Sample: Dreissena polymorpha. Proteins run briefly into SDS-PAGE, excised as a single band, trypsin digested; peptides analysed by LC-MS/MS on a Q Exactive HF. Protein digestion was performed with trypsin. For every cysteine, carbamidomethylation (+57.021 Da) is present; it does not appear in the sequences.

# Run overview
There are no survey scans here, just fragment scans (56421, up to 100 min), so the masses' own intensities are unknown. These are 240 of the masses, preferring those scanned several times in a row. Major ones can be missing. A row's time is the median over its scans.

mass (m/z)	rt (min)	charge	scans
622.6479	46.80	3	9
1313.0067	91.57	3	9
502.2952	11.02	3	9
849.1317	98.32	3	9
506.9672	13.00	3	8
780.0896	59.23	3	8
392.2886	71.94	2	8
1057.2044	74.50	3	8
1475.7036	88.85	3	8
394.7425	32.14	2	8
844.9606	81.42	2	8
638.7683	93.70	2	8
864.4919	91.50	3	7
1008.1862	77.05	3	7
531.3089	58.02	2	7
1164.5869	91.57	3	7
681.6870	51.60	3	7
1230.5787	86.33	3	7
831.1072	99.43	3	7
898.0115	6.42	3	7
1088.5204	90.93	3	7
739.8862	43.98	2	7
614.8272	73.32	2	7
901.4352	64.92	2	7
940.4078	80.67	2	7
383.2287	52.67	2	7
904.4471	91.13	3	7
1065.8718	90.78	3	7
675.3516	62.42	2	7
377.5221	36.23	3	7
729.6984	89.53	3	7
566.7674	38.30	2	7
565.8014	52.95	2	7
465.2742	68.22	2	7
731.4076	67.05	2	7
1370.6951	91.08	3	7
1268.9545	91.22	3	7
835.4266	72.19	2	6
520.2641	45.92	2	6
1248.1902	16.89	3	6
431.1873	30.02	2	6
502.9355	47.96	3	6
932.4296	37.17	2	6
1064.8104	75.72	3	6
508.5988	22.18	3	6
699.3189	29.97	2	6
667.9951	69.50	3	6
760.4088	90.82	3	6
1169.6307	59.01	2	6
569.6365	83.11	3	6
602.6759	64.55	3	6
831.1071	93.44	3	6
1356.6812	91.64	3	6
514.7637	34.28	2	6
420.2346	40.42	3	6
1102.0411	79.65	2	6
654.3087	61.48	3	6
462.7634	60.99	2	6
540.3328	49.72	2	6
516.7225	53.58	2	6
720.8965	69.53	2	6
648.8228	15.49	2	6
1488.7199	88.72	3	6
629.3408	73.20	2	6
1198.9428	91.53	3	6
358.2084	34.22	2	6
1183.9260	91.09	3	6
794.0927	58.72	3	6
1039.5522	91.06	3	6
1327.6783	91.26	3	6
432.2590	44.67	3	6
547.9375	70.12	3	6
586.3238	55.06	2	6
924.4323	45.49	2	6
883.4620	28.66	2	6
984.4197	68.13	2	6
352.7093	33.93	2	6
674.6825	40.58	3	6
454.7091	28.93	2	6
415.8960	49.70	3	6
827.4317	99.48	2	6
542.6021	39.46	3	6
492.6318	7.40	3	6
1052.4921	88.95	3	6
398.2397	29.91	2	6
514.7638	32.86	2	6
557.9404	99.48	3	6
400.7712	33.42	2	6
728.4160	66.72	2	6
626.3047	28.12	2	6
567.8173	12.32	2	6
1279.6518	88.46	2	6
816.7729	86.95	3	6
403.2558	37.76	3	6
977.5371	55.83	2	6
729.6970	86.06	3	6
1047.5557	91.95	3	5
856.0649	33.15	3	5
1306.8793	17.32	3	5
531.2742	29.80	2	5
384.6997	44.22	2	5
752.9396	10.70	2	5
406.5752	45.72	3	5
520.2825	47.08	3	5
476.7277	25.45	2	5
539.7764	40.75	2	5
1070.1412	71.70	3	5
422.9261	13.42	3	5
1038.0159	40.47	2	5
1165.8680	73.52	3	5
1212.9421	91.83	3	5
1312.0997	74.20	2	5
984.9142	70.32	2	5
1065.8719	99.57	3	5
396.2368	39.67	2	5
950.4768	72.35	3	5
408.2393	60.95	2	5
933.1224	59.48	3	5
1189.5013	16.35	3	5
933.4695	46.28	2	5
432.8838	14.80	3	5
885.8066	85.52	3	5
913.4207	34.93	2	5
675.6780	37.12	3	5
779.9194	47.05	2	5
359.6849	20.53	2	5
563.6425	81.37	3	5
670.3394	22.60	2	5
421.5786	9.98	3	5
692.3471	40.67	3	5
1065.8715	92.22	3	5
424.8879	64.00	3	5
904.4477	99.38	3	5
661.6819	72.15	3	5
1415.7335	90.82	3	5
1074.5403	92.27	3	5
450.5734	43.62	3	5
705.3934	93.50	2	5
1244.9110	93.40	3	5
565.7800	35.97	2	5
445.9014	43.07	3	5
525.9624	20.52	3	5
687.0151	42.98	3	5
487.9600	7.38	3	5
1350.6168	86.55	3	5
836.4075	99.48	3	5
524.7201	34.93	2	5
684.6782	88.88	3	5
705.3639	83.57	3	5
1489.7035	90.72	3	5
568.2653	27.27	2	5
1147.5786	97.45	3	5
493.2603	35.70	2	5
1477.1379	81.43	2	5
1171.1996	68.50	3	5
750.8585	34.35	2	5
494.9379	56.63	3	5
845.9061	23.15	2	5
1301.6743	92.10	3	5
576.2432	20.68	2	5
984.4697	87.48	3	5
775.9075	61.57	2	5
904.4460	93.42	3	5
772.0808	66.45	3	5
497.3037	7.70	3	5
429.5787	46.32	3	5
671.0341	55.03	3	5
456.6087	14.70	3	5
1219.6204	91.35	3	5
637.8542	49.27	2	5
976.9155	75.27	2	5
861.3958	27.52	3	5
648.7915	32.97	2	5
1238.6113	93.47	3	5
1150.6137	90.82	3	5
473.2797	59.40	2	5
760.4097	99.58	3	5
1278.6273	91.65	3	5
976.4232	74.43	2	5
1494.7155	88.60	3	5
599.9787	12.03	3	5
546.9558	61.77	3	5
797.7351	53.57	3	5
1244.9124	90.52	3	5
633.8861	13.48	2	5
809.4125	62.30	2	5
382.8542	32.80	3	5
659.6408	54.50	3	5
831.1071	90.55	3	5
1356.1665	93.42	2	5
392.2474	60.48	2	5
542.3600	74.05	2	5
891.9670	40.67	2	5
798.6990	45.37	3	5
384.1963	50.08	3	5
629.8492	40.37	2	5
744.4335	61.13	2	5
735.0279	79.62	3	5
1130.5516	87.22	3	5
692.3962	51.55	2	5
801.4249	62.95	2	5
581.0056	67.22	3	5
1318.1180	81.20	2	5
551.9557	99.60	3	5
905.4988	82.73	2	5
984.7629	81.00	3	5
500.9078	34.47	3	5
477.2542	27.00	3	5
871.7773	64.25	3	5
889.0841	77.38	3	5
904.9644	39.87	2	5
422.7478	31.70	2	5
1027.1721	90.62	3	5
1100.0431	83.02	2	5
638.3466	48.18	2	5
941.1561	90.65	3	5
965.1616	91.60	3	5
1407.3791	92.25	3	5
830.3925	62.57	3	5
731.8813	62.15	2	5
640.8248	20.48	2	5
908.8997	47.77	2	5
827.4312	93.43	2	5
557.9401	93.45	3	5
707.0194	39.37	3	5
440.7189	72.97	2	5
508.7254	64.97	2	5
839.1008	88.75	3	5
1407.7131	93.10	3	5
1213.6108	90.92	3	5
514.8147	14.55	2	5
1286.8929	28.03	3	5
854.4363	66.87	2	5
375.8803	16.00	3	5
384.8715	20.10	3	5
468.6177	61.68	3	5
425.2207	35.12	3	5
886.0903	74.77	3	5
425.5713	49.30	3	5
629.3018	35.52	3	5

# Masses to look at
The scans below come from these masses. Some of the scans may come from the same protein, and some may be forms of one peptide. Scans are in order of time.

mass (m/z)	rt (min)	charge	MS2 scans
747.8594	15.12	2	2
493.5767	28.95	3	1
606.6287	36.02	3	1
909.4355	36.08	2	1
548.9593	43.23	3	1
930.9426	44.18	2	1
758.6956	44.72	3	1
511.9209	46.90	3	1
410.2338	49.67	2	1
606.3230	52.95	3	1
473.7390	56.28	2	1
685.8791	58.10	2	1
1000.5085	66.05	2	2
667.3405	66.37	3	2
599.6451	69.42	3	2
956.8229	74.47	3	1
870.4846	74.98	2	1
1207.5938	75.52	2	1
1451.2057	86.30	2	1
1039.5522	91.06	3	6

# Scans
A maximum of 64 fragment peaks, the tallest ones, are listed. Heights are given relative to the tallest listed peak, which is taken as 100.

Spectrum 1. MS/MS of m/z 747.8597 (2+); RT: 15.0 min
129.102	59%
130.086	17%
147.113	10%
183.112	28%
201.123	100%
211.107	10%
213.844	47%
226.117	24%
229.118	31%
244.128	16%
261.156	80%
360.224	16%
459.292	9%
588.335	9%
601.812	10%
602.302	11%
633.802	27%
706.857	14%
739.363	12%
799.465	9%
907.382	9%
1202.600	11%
Match: EVSSNDM(+15.99)KEVVNK, confident, 99%
Source protein: Small ribosomal subunit protein eS1 (DPMN_115966, A0A9D4KNV9)
Ion assignments: [(129.102, "y1-H2O"), (130.086, "y1-NH3"), (147.113, "y1"), (201.123, "a2"), (211.107, "b2-H2O"), (229.118, "b2"), (244.128, "y2-NH3"), (261.156, "y2"), (360.224, "y3"), (459.292, "y4"), (588.335, "y5"), (633.802, "y11²⁺"), (799.465, "y7-CH4SO"), (907.382, "b8"), (1202.600, "y11-CH4SO")]

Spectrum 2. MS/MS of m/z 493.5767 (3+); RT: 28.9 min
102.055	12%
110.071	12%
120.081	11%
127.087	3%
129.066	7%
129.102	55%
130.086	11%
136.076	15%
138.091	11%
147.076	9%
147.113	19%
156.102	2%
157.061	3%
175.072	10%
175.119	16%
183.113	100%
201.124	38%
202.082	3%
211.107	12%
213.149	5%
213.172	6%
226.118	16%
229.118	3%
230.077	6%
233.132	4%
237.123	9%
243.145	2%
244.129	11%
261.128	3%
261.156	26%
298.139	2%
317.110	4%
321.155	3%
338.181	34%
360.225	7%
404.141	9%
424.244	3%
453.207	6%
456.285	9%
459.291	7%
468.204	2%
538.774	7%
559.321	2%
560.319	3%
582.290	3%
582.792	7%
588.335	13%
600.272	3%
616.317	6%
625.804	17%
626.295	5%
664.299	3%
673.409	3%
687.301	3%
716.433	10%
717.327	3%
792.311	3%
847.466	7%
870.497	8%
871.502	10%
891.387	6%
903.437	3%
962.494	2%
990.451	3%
Against scan 1, the neutral mass is about 16.00 Da lighter. Shared peaks include that scan's b2, y1, y2, y3, y4 and y5. Shifted by that mass, divided by the ion's charge: that scan's b8 to 891.387, y11²⁺ to 625.804.
Match: EVSSNDMKEVVNK, confident, 99%
Source protein: Small ribosomal subunit protein eS1 (DPMN_115966, A0A9D4KNV9)
Ion assignments: [(102.055, "a1"), (129.102, "y1-H2O"), (130.086, "y1-NH3"), (147.113, "y1"), (201.124, "a2"), (211.107, "b2-H2O"), (229.118, "b2"), (243.145, "y2-H2O"), (244.129, "y2-NH3"), (261.156, "y2"), (298.139, "b3-H2O"), (317.110, "internal SND"), (360.225, "y3"), (404.141, "internal SSND"), (424.244, "y7²⁺"), (456.285, "internal KEVV"), (459.291, "y4"), (538.774, "y9²⁺"), (582.290, "y10²⁺"), (588.335, "y5"), (625.804, "y11²⁺"), (716.433, "y6"), (847.466, "y7"), (891.387, "b8"), (962.494, "y8")]

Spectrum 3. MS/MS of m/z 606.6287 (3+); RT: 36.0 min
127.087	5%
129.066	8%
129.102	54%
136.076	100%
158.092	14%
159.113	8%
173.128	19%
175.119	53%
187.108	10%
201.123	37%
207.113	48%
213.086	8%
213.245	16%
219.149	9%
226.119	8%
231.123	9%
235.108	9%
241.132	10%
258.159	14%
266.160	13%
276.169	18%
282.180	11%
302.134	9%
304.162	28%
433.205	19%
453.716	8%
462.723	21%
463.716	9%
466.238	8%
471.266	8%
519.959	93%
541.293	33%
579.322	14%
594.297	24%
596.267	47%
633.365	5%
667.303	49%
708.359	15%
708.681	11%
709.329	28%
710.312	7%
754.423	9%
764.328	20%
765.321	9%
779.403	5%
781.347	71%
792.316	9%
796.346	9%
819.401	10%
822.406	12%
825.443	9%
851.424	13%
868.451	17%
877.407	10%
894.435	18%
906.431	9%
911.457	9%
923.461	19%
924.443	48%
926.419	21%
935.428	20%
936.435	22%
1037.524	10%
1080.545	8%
Match: KHEAIETDINAYEER, confident, 99%
Source protein: Uncharacterized protein (DPMN_099624, A0A9D4R7U4)
Ion assignments: [(136.076, "imm Y"), (158.092, "y1-NH3"), (175.119, "y1"), (207.113, "internal AY-CO"), (235.108, "internal AY"), (266.160, "b2"), (304.162, "y2"), (433.205, "y3"), (453.716, "b8-H2O²⁺"), (462.723, "b8²⁺"), (466.238, "b4"), (579.322, "b5"), (596.267, "y4"), (667.303, "y5"), (708.359, "b6"), (764.328, "y6-NH3"), (781.347, "y6"), (877.407, "y7-NH3"), (894.435, "y7"), (906.431, "b8-H2O"), (924.443, "b8"), (1037.524, "b9")]

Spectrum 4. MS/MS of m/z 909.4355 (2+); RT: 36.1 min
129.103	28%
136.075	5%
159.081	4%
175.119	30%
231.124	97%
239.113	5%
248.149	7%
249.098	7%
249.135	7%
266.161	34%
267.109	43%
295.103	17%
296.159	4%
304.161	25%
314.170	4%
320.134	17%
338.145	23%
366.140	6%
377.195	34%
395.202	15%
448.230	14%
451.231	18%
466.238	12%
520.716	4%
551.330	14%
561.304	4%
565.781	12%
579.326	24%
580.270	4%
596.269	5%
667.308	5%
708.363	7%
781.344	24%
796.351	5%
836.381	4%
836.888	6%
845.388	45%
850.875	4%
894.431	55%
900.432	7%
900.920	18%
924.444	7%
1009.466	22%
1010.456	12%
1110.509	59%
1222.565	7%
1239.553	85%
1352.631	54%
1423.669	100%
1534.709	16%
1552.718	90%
The same neutral mass as scan 3, in a different charge state and at about the same time. The peaks in common include that scan's b6, b8, y1, y2, y4, y5, y6 and y7.
Match: KHEAIETDINAYEER, confident, 99%
Source protein: Uncharacterized protein (DPMN_099624, A0A9D4R7U4)
Ion assignments: [(136.075, "imm Y"), (175.119, "y1"), (239.113, "internal HE-CO"), (248.149, "b2-H2O"), (249.098, "internal HE-H2O"), (249.135, "b2-NH3"), (266.161, "b2"), (267.109, "internal HE"), (296.159, "internal EAI-H2O"), (304.161, "y2"), (314.170, "internal EAI"), (320.134, "internal HEA-H2O"), (338.145, "internal HEA"), (377.195, "b3-H2O"), (395.202, "b3"), (448.230, "b4-H2O"), (451.231, "internal HEAI"), (466.238, "b4"), (551.330, "a5"), (561.304, "b5-H2O"), (579.326, "b5"), (596.269, "y4"), (667.308, "y5"), (708.363, "b6"), (781.344, "y6"), (836.381, "y14-H2O²⁺"), (836.888, "y14-NH3²⁺"), (845.388, "y14²⁺"), (894.431, "y7"), (900.432, "p-H2O²⁺"), (900.920, "p-NH3²⁺"), (924.444, "b8"), (1009.466, "y8"), (1110.509, "y9"), (1239.553, "y10"), (1352.631, "y11"), (1423.669, "y12"), (1534.709, "y13-H2O"), (1552.718, "y13")]

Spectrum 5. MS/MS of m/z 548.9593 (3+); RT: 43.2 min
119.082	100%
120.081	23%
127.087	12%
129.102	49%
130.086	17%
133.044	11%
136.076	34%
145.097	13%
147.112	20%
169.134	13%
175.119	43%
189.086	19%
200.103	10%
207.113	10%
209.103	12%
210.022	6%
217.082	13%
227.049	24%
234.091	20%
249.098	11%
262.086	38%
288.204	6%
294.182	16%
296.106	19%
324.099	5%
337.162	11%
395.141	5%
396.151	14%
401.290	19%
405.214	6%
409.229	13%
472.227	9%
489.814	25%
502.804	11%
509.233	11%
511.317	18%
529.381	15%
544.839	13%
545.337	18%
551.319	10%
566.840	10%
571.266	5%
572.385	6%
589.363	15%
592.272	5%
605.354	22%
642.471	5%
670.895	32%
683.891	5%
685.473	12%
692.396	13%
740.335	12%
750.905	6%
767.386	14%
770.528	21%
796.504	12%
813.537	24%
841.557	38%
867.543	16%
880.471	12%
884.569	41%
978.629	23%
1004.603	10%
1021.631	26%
Match: TCYAQHAQIK(+43.01)LIR, likely, 75%; alternatively something unlisted, unlikely, 25%
Source protein: Small ribosomal subunit protein eS1 (DPMN_115966, A0A9D4KNV9), if the peptide is right
Ion assignments: [(133.044, "imm C(cam)"), (136.076, "imm Y"), (175.119, "y1"), (234.091, "a2"), (262.086, "b2"), (288.204, "y2"), (337.162, "internal AQH"), (395.141, "internal CYA"), (401.290, "y3"), (502.804, "y8-NH3²⁺"), (511.317, "y8²⁺"), (572.385, "y4"), (683.891, "y11-NH3²⁺"), (685.473, "y5"), (692.396, "y11²⁺"), (796.504, "y6-NH3"), (813.537, "y6"), (867.543, "y7-NH3"), (884.569, "y7"), (1004.603, "y8-NH3"), (1021.631, "y8")]

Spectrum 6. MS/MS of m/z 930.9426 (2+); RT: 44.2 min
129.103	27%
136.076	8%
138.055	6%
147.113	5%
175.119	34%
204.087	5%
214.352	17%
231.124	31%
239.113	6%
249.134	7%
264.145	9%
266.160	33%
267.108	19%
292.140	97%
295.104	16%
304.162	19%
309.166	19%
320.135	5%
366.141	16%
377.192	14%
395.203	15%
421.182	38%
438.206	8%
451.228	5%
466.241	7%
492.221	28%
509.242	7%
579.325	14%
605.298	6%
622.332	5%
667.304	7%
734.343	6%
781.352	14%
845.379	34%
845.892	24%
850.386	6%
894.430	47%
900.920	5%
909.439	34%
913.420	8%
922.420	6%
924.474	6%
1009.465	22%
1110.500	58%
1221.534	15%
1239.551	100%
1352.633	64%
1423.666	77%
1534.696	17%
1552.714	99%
Against scan 3, the neutral mass is about 43.01 Da heavier. Recurring here: that scan's y1, y2, y5, y6 and y7. Moved by the same mass: scan 3's b2 to 309.166, b4 to 509.242, b5 to 622.332.
Match: K(+43.01)HEAIETDINAYEER, likely, 65%; alternatively (+43.01)-KHEAIETDINAYEER, unlikely, 25%
Source protein: Uncharacterized protein (DPMN_099624, A0A9D4R7U4)
Ion assignments (top candidate): [(136.076, "imm Y"), (175.119, "y1"), (239.113, "internal HE-CO"), (267.108, "internal HE"), (292.140, "b2-NH3"), (304.162, "y2"), (309.166, "b2"), (421.182, "b3-NH3"), (438.206, "b3"), (451.228, "internal HEAI"), (492.221, "b4-NH3"), (509.242, "b4"), (605.298, "b5-NH3"), (622.332, "b5"), (667.304, "y5"), (734.343, "b6-NH3"), (781.352, "y6"), (845.379, "y14²⁺"), (894.430, "y7"), (922.420, "p-NH3²⁺"), (1009.465, "y8"), (1110.500, "y9"), (1221.534, "y10-H2O"), (1239.551, "y10"), (1352.633, "y11"), (1423.666, "y12"), (1534.696, "y13-H2O"), (1552.714, "y13")]

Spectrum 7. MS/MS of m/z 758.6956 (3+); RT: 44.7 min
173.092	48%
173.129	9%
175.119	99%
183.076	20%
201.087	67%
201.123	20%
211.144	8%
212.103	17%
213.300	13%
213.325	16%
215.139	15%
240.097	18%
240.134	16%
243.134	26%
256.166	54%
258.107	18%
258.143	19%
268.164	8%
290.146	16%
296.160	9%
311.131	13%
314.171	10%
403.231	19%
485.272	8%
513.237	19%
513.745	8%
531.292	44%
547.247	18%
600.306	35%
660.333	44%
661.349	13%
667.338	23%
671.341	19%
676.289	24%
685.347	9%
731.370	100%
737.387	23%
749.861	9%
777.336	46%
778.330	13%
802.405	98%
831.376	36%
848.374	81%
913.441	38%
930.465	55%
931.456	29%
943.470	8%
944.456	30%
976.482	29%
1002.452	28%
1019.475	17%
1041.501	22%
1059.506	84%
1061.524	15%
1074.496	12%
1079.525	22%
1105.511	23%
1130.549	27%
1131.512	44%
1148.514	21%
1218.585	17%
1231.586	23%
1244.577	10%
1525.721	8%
Match: EALEKNPNM(+15.99)TAEQAAEQLDR, confident, 99%
Source protein: Proteasome subunit beta (DPMN_066479, A0A9D3YU37)
Ion assignments: [(173.092, "a2"), (175.119, "y1"), (183.076, "b2-H2O"), (201.087, "b2"), (212.103, "internal NP"), (215.139, "internal LE-CO"), (240.097, "internal EQ-H2O"), (240.134, "internal EK-H2O"), (243.134, "internal LE"), (258.107, "internal EQ"), (258.143, "internal EK"), (290.146, "y2"), (296.160, "b3-H2O"), (314.171, "b3"), (403.231, "y3"), (485.272, "internal LEKN"), (513.237, "b9-H2O²⁺"), (531.292, "y4"), (660.333, "y5"), (667.338, "b6-H2O"), (685.347, "b6"), (731.370, "y6"), (802.405, "y7"), (913.441, "y8-NH3"), (930.465, "y8"), (1041.501, "y9-H2O"), (1059.506, "y9"), (1130.549, "y10"), (1231.586, "y11"), (1525.721, "y14-CH4SO")]

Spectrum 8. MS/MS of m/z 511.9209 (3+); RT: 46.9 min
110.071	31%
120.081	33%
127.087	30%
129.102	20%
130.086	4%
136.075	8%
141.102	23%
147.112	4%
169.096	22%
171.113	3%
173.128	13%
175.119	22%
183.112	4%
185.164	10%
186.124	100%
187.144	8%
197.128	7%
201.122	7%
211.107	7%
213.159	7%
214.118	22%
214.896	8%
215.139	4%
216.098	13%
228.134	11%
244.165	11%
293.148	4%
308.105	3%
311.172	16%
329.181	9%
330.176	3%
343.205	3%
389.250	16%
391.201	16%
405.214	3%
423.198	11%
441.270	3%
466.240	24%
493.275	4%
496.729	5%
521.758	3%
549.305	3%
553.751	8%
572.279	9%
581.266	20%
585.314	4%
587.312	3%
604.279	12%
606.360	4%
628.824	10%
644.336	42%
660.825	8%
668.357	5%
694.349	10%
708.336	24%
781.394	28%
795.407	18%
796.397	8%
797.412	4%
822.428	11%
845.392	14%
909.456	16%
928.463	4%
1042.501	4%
Match: NVLTNFHGM(+15.99)DLTR, confident, 99%
Source protein: Small ribosomal subunit protein eS1 (DPMN_115966, A0A9D4KNV9)
Ion assignments: [(110.071, "imm H"), (120.081, "imm F"), (175.119, "y1"), (186.124, "a2"), (214.118, "b2"), (311.172, "internal LTN-H2O"), (329.181, "internal LTN"), (389.250, "y3"), (391.201, "y7-CH4SO²⁺"), (423.198, "y7²⁺"), (496.729, "y8²⁺"), (521.758, "y9-CH4SO²⁺"), (553.751, "y9²⁺"), (572.279, "y10-CH4SO²⁺"), (587.312, "y5-CH4SO"), (604.279, "y10²⁺"), (628.824, "y11-CH4SO²⁺"), (644.336, "y6-CH4SO"), (660.825, "y11²⁺"), (708.336, "y6"), (781.394, "y7-CH4SO"), (845.392, "y7"), (928.463, "y8-CH4SO"), (1042.501, "y9-CH4SO")]

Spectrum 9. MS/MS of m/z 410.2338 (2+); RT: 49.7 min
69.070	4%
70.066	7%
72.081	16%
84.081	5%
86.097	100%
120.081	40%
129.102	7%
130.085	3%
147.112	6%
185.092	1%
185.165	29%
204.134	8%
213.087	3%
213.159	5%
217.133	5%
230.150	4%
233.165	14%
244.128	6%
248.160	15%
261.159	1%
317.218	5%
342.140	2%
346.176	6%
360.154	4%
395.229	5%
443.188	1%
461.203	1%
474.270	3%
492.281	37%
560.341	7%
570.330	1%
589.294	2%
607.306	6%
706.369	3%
Match: IVDPFTK, confident, 99%
Source protein: Small ribosomal subunit protein eS1 (DPMN_115966, A0A9D4KNV9)
Ion assignments: [(70.066, "imm P"), (72.081, "imm V"), (84.081, "imm K-NH3"), (86.097, "imm L/I"), (120.081, "imm F"), (129.102, "y1-H2O"), (130.085, "y1-NH3"), (147.112, "y1"), (185.092, "internal DP-CO"), (185.165, "a2"), (213.087, "internal DP"), (213.159, "b2"), (230.150, "y2-H2O"), (248.160, "y2"), (346.176, "internal PFT"), (360.154, "internal DPF"), (395.229, "y3"), (461.203, "internal DPFT"), (474.270, "y4-H2O"), (492.281, "y4"), (589.294, "y5-H2O"), (607.306, "y5"), (706.369, "y6")]

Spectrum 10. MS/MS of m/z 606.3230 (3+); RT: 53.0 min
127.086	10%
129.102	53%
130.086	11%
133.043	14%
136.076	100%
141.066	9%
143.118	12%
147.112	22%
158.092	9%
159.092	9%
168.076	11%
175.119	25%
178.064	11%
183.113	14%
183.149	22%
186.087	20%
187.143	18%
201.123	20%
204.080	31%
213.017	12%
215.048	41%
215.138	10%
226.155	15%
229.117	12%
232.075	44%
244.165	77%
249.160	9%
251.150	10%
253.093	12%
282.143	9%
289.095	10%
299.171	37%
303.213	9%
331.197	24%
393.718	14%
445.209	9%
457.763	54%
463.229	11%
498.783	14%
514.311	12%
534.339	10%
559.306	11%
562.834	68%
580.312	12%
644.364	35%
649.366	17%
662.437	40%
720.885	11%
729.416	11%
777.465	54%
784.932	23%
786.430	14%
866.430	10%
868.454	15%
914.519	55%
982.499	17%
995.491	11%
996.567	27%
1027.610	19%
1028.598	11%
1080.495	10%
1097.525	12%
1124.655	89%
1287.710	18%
Match: ACQGIYPLHDVFIRK, confident, 99%
Source protein: Small ribosomal subunit protein eS1 (DPMN_115966, A0A9D4KNV9)
Ion assignments: [(129.102, "y1-H2O"), (130.086, "y1-NH3"), (133.043, "imm C(cam)"), (136.076, "imm Y"), (147.112, "y1"), (158.092, "internal QG-CO"), (186.087, "internal QG"), (204.080, "a2"), (232.075, "b2"), (251.150, "internal LH"), (253.093, "internal HD"), (289.095, "internal CQ"), (299.171, "internal QGI"), (303.213, "y2"), (457.763, "y7²⁺"), (463.229, "internal PLHD"), (514.311, "y8²⁺"), (562.834, "y9²⁺"), (644.364, "y10²⁺"), (662.437, "y5"), (729.416, "y12²⁺"), (777.465, "y6"), (784.932, "y13-NH3²⁺"), (914.519, "y7"), (1027.610, "y8"), (1124.655, "y9"), (1287.710, "y10")]

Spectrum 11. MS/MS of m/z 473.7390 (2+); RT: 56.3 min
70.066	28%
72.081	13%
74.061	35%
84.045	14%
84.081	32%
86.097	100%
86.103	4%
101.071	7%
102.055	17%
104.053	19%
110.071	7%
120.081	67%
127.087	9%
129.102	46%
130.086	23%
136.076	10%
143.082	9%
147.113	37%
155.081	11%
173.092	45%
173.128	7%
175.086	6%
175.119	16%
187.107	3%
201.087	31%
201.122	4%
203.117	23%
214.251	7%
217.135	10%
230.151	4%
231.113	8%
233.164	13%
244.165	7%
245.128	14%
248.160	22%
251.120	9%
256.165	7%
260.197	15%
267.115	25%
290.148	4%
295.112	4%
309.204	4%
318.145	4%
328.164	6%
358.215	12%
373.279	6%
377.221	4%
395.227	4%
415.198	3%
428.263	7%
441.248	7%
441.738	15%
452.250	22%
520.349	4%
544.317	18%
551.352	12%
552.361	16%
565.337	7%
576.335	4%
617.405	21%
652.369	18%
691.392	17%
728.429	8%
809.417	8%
Match: M(+15.99)FSIGFTK, confident, 99%
Source protein: Small ribosomal subunit protein eS1 (DPMN_115966, A0A9D4KNV9)
Ion assignments: [(74.061, "imm T"), (84.081, "imm K-NH3"), (86.097, "imm L/I"), (104.053, "imm M"), (120.081, "imm F"), (129.102, "y1-H2O"), (130.086, "y1-NH3"), (147.113, "y1"), (230.151, "y2-H2O"), (231.113, "b2-CH4SO"), (248.160, "y2"), (267.115, "a2"), (295.112, "b2"), (318.145, "b3-CH4SO"), (377.221, "y3-H2O"), (395.227, "y3"), (441.738, "p-CH4SO²⁺"), (452.250, "y4"), (565.337, "y5"), (652.369, "y6")]

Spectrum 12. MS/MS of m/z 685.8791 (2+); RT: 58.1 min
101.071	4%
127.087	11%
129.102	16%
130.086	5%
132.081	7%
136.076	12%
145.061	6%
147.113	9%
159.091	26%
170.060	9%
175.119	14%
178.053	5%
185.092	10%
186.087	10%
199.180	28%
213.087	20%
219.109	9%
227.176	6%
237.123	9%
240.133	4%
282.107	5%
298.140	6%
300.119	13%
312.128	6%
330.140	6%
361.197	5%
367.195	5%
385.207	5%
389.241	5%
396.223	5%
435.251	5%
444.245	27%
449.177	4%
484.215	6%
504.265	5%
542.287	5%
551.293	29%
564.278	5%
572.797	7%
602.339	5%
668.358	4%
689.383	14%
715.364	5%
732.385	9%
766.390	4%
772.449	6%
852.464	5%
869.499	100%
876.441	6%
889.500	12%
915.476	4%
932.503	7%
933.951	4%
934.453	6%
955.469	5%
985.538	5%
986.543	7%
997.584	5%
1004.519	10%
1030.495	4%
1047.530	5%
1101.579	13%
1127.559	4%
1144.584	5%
Match: LIPDSIGK(+43.01)DIEK, likely, 80%; alternatively something unlisted, unlikely, 20%
Source protein: Small ribosomal subunit protein eS1 (DPMN_115966, A0A9D4KNV9), if the peptide is right
Ion assignments: [(129.102, "y1-H2O"), (130.086, "y1-NH3"), (147.113, "y1"), (199.180, "a2"), (227.176, "b2"), (389.241, "y3"), (504.265, "y4"), (564.278, "y10-NH3²⁺"), (572.797, "y10²⁺"), (715.364, "y6-NH3"), (732.385, "y6"), (915.476, "y8-NH3"), (932.503, "y8"), (1030.495, "y9-NH3"), (1047.530, "y9"), (1127.559, "y10-NH3"), (1144.584, "y10")]

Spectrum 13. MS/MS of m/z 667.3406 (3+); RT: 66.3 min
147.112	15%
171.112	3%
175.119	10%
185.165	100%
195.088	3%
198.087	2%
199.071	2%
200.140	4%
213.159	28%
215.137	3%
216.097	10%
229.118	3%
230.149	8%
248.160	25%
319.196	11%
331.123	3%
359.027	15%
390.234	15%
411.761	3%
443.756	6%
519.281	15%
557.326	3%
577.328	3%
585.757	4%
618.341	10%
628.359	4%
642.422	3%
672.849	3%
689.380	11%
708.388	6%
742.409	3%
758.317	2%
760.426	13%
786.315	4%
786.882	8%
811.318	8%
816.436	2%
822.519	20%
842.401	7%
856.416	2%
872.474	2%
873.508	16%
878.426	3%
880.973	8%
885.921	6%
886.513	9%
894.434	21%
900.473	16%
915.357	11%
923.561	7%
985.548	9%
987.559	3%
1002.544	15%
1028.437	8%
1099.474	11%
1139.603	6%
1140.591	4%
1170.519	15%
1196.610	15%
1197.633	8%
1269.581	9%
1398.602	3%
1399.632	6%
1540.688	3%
Match: LVSQDNFGHELAAVEAATK, confident, 99%
Source protein: Uncharacterized protein (DPMN_099624, A0A9D4R7U4)
Ion assignments: [(147.112, "y1"), (171.112, "internal AV"), (185.165, "a2"), (195.088, "internal GH"), (198.087, "internal SQ-H2O"), (213.159, "b2"), (216.097, "internal SQ"), (229.118, "internal VE"), (230.149, "y2-H2O"), (248.160, "y2"), (319.196, "y3"), (331.123, "internal SQD"), (390.234, "y4"), (519.281, "y5"), (618.341, "y6"), (689.380, "y7"), (742.409, "y8-H2O"), (760.426, "y8"), (786.882, "y15²⁺"), (842.401, "y16-NH3²⁺"), (873.508, "y9"), (885.921, "y17-NH3²⁺"), (894.434, "y17²⁺"), (1002.544, "y10"), (1139.603, "y11")]

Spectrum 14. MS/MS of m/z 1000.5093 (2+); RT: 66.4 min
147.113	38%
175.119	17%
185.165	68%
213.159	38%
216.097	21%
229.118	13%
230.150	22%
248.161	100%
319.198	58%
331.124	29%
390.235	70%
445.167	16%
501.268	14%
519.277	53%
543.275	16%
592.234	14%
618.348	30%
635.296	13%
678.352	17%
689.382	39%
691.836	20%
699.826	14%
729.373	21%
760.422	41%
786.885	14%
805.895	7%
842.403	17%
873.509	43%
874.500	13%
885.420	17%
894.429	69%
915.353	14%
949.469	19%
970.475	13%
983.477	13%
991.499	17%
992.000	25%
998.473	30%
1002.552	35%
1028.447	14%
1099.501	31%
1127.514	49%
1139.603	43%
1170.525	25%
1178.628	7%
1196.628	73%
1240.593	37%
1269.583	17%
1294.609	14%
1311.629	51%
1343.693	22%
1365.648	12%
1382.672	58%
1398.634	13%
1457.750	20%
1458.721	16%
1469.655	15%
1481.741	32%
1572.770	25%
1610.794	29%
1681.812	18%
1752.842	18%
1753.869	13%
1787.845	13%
Same neutral mass as scan 13, in a different charge state and at about the same time. Recurring here: that scan's y6, y7, y8, y9, y10, y11, y15²⁺ and y17²⁺.
Match: LVSQDNFGHELAAVEAATK, confident, 99%
Source protein: Uncharacterized protein (DPMN_099624, A0A9D4R7U4)
Ion assignments: [(147.113, "y1"), (185.165, "a2"), (213.159, "b2"), (216.097, "internal SQ"), (229.118, "internal VE"), (230.150, "y2-H2O"), (248.161, "y2"), (319.198, "y3"), (331.124, "internal SQD"), (390.235, "y4"), (445.167, "internal SQDN"), (501.268, "y5-H2O"), (519.277, "y5"), (543.275, "b5"), (618.348, "y6"), (689.382, "y7"), (691.836, "b13²⁺"), (729.373, "y14²⁺"), (760.422, "y8"), (786.885, "y15²⁺"), (805.895, "b15²⁺"), (842.403, "y16-NH3²⁺"), (873.509, "y9"), (885.420, "y17-H2O²⁺"), (894.429, "y17²⁺"), (970.475, "a9"), (991.499, "p-H2O²⁺"), (992.000, "p-NH3²⁺"), (998.473, "b9"), (1002.552, "y10"), (1127.514, "b10"), (1139.603, "y11"), (1178.628, "y12-H2O"), (1196.628, "y12"), (1240.593, "b11"), (1294.609, "b12-NH3"), (1311.629, "b12"), (1343.693, "y13"), (1365.648, "b13-NH3"), (1382.672, "b13"), (1457.750, "y14"), (1481.741, "b14"), (1572.770, "y15"), (1610.794, "b15"), (1681.812, "b16"), (1752.842, "b17"), (1787.845, "y17")]

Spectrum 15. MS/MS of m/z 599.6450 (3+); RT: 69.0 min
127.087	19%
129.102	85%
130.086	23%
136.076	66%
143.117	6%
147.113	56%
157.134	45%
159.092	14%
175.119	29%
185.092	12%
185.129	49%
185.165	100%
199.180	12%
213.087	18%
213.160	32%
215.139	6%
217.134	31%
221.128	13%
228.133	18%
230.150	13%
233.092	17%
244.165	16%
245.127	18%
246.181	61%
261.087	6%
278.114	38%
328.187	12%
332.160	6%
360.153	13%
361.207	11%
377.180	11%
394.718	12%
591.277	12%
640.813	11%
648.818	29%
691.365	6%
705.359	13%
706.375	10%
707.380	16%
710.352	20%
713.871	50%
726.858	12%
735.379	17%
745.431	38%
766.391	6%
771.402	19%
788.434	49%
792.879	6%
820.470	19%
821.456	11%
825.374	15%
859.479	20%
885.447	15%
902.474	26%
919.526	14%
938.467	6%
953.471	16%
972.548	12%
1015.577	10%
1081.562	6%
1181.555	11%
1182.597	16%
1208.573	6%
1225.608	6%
Match: IVDPFTK(+43.01)KDWYDVK, possible, 45%; alternatively something unlisted, possible, 55%
Source protein: Small ribosomal subunit protein eS1 (DPMN_115966, A0A9D4KNV9), if the peptide is right
Ion assignments: [(129.102, "y1-H2O"), (130.086, "y1-NH3"), (136.076, "imm Y"), (147.113, "y1"), (159.092, "imm W"), (185.165, "a2"), (213.160, "b2"), (246.181, "y2"), (328.187, "b3"), (360.153, "internal DPF"), (361.207, "y3"), (710.352, "y5"), (726.858, "y11-NH3²⁺"), (735.379, "y11²⁺"), (792.879, "y12²⁺"), (825.374, "y6"), (953.471, "y7"), (972.548, "b8"), (1208.573, "y9-NH3"), (1225.608, "y9")]

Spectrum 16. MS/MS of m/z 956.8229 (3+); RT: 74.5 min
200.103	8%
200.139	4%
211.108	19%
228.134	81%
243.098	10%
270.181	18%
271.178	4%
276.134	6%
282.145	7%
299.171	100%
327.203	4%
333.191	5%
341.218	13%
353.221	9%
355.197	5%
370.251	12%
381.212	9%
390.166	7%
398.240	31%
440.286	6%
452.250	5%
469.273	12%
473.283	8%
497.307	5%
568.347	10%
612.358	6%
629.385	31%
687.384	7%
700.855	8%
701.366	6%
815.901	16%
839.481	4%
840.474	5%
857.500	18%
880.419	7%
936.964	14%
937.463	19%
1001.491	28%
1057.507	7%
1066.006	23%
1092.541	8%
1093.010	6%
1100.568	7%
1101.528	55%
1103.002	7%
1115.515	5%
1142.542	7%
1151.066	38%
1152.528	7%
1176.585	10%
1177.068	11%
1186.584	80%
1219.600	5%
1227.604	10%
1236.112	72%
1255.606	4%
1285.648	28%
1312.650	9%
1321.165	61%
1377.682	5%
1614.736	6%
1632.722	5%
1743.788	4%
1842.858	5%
Match: VQAVVAVAEELETEQYHDIDRINAR, confident, 99%
Source protein: Uncharacterized protein (DPMN_099624, A0A9D4R7U4)
Ion assignments: [(200.103, "internal QA"), (200.139, "a2"), (211.108, "b2-NH3"), (228.134, "b2"), (270.181, "internal AVV"), (271.178, "a3"), (282.145, "b3-NH3"), (299.171, "b3"), (341.218, "internal AVVA"), (381.212, "b4-NH3"), (398.240, "b4"), (473.283, "y4"), (497.307, "b5"), (568.347, "b6"), (612.358, "y5-NH3"), (629.385, "y5"), (700.855, "y11²⁺"), (815.901, "y13²⁺"), (839.481, "y7-H2O"), (840.474, "y7-NH3"), (857.500, "y7"), (880.419, "y14²⁺"), (936.964, "y15²⁺"), (937.463, "y15²⁺ isotope"), (1001.491, "y16²⁺"), (1066.006, "y17²⁺"), (1093.010, "y18-NH3²⁺"), (1101.528, "y18²⁺"), (1142.542, "y19-NH3²⁺"), (1151.066, "y19²⁺"), (1186.584, "y20²⁺"), (1227.604, "y21-NH3²⁺"), (1236.112, "y21²⁺"), (1285.648, "y22²⁺"), (1312.650, "y23-NH3²⁺"), (1321.165, "y23²⁺")]

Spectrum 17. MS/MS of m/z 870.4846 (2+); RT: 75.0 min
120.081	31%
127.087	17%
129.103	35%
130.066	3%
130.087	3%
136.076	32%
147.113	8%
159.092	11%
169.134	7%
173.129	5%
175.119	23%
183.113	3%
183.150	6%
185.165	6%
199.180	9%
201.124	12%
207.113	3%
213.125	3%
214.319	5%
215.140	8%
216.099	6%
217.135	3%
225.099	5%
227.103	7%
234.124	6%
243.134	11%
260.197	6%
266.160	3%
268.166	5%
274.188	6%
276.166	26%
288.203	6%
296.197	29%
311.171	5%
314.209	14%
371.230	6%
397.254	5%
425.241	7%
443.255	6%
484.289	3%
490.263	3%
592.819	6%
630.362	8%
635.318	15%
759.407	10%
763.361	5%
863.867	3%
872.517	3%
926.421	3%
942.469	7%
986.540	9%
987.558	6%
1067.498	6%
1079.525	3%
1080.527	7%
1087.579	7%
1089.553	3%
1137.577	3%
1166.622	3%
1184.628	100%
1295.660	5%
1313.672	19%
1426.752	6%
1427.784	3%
Match: LSLLEPTNIEQVEVR, confident, 99%
Source protein: B box-type domain-containing protein (DPMN_063208, A0A9D4CA30)
Ion assignments: [(173.129, "a2"), (175.119, "y1"), (183.113, "b2-H2O"), (201.124, "b2"), (215.140, "internal LE-CO"), (216.099, "internal TN"), (227.103, "internal EP"), (243.134, "internal LE"), (274.188, "y2"), (296.197, "b3-H2O"), (314.209, "b3"), (484.289, "y4-H2O"), (592.819, "y10²⁺"), (630.362, "y5"), (759.407, "y6"), (986.540, "y8"), (1087.579, "y9"), (1166.622, "y10-H2O"), (1184.628, "y10"), (1295.660, "y11-H2O"), (1313.672, "y11"), (1426.752, "y12")]

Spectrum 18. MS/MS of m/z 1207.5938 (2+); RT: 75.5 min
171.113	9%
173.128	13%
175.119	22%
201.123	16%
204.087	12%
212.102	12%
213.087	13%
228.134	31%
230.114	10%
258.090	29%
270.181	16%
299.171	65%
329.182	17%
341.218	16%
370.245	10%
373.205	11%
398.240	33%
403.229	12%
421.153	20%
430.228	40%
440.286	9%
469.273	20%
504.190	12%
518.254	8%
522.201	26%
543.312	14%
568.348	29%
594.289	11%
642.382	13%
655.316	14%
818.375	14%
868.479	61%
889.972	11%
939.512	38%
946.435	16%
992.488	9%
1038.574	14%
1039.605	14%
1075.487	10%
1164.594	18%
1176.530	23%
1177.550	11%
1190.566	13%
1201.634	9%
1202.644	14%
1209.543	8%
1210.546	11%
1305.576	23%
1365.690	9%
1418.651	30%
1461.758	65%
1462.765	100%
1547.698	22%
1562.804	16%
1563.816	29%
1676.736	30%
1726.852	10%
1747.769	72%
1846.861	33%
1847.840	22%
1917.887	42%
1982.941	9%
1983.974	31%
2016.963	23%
Against scan 16, this peptide measures about 454.27 Da lighter. The peaks in common include that scan's b2, b3, b4 and b6. Moved by the same mass: scan 16's y7 to 403.229 (y3 here).
Match: VQAVVAVAEELETEQYHDIDR, confident, 99%
Source protein: Uncharacterized protein (DPMN_099624, A0A9D4R7U4)
Ion assignments: [(175.119, "y1"), (228.134, "b2"), (270.181, "internal AVV"), (299.171, "b3"), (341.218, "internal AVVA"), (370.245, "a4"), (398.240, "b4"), (403.229, "y3"), (518.254, "y4"), (568.348, "b6"), (655.316, "y5"), (818.375, "y6"), (946.435, "y7"), (1075.487, "y8"), (1176.530, "y9"), (1305.576, "y10"), (1418.651, "y11"), (1547.698, "y12"), (1676.736, "y13"), (1747.769, "y14"), (1846.861, "y15"), (1917.887, "y16"), (2016.963, "y17")]

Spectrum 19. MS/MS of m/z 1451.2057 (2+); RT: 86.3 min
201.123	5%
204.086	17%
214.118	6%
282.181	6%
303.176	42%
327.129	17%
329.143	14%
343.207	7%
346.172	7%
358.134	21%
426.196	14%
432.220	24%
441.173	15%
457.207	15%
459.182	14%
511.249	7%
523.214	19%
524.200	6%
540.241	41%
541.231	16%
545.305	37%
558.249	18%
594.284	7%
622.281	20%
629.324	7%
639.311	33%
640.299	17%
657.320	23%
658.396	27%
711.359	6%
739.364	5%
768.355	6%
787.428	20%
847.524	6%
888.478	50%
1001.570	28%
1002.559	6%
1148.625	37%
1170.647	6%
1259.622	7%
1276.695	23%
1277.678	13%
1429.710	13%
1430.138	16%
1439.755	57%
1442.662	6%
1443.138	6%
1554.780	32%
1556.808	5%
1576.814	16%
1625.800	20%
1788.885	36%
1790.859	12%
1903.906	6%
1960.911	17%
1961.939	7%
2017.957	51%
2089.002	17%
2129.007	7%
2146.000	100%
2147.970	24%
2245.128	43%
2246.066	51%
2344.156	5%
Match: VNDQTVVGAGGDYADYQFLTEIIEQR, confident, 99%
Source protein: Proteasome subunit beta (DPMN_066479, A0A9D3YU37)
Ion assignments: [(201.123, "internal TV"), (214.118, "b2"), (303.176, "y2"), (329.143, "b3"), (358.134, "internal NDQ"), (432.220, "y3"), (457.207, "b4"), (459.182, "internal NDQT"), (540.241, "b5-H2O"), (541.231, "b5-NH3"), (545.305, "y4"), (558.249, "b5"), (629.324, "a6"), (639.311, "b6-H2O"), (640.299, "b6-NH3"), (657.320, "b6"), (658.396, "y5"), (739.364, "b7-NH3"), (787.428, "y6"), (888.478, "y7"), (1001.570, "y8"), (1148.625, "y9"), (1276.695, "y10"), (1439.755, "y11"), (1442.662, "p-NH3²⁺"), (1554.780, "y12"), (1625.800, "y13"), (1788.885, "y14"), (1903.906, "y15"), (1960.911, "y16"), (2017.957, "y17"), (2089.002, "y18"), (2129.007, "y19-NH3"), (2146.000, "y19"), (2344.156, "y21")]

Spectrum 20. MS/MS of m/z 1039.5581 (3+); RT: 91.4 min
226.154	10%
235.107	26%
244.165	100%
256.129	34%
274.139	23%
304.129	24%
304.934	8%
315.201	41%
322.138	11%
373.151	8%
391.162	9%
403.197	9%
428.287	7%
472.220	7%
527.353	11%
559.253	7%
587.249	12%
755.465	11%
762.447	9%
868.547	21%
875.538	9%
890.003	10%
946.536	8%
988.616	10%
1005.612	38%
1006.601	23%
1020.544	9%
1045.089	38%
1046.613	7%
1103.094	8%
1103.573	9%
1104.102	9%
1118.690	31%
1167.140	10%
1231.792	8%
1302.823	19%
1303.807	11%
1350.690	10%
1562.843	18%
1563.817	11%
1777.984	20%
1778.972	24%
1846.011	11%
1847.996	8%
Match: not identified

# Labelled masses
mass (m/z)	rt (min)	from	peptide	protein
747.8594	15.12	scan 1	EVSSNDM(+15.99)KEVVNK	Small ribosomal subunit protein eS1 (A0A9D4KNV9)
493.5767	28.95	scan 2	EVSSNDMKEVVNK	Small ribosomal subunit protein eS1 (A0A9D4KNV9)
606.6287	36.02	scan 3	KHEAIETDINAYEER	Uncharacterized protein (A0A9D4R7U4)
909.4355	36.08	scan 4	KHEAIETDINAYEER	Uncharacterized protein (A0A9D4R7U4)
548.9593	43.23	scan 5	TCYAQHAQIK(+43.01)LIR (uncertain)	Small ribosomal subunit protein eS1 (A0A9D4KNV9), if the peptide is right
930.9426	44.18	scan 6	K(+43.01)HEAIETDINAYEER (site uncertain)	Uncharacterized protein (A0A9D4R7U4)
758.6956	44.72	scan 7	EALEKNPNM(+15.99)TAEQAAEQLDR	Proteasome subunit beta (A0A9D3YU37)
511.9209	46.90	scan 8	NVLTNFHGM(+15.99)DLTR	Small ribosomal subunit protein eS1 (A0A9D4KNV9)
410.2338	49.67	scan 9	IVDPFTK	Small ribosomal subunit protein eS1 (A0A9D4KNV9)
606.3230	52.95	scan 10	ACQGIYPLHDVFIRK	Small ribosomal subunit protein eS1 (A0A9D4KNV9)
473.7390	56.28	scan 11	M(+15.99)FSIGFTK	Small ribosomal subunit protein eS1 (A0A9D4KNV9)
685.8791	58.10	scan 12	LIPDSIGK(+43.01)DIEK (uncertain)	Small ribosomal subunit protein eS1 (A0A9D4KNV9), if the peptide is right
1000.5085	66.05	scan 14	LVSQDNFGHELAAVEAATK	Uncharacterized protein (A0A9D4R7U4)
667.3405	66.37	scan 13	LVSQDNFGHELAAVEAATK	Uncharacterized protein (A0A9D4R7U4)
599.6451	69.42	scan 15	IVDPFTK(+43.01)KDWYDVK (only a guess)	Small ribosomal subunit protein eS1 (A0A9D4KNV9), if the peptide is right
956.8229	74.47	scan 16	VQAVVAVAEELETEQYHDIDRINAR	Uncharacterized protein (A0A9D4R7U4)
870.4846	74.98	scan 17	LSLLEPTNIEQVEVR	B box-type domain-containing protein (A0A9D4CA30)
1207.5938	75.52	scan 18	VQAVVAVAEELETEQYHDIDR	Uncharacterized protein (A0A9D4R7U4)
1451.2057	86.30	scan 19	VNDQTVVGAGGDYADYQFLTEIIEQR	Proteasome subunit beta (A0A9D3YU37)
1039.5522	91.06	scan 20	not assigned	-

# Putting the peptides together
- Scans 1, 2, 8, 9, 10 and 11: 5 peptides of Small ribosomal subunit protein eS1 (DPMN_115966, A0A9D4KNV9). These scans cover residues 21-27, 95-107, 137-144, 175-187 and 200-214 of its 262 residues. Scans 5, 12 and 15 may belong here too.
- Scans 3, 4, 6, 13, 14, 16 and 18: 4 peptides of Uncharacterized protein (DPMN_099624, A0A9D4R7U4). These scans cover residues 12-70 of its 70 residues.
- Scans 7 and 19: 2 peptides of Proteasome subunit beta (DPMN_066479, A0A9D3YU37). These scans cover residues 81-106 and 188-207 of its 255 residues.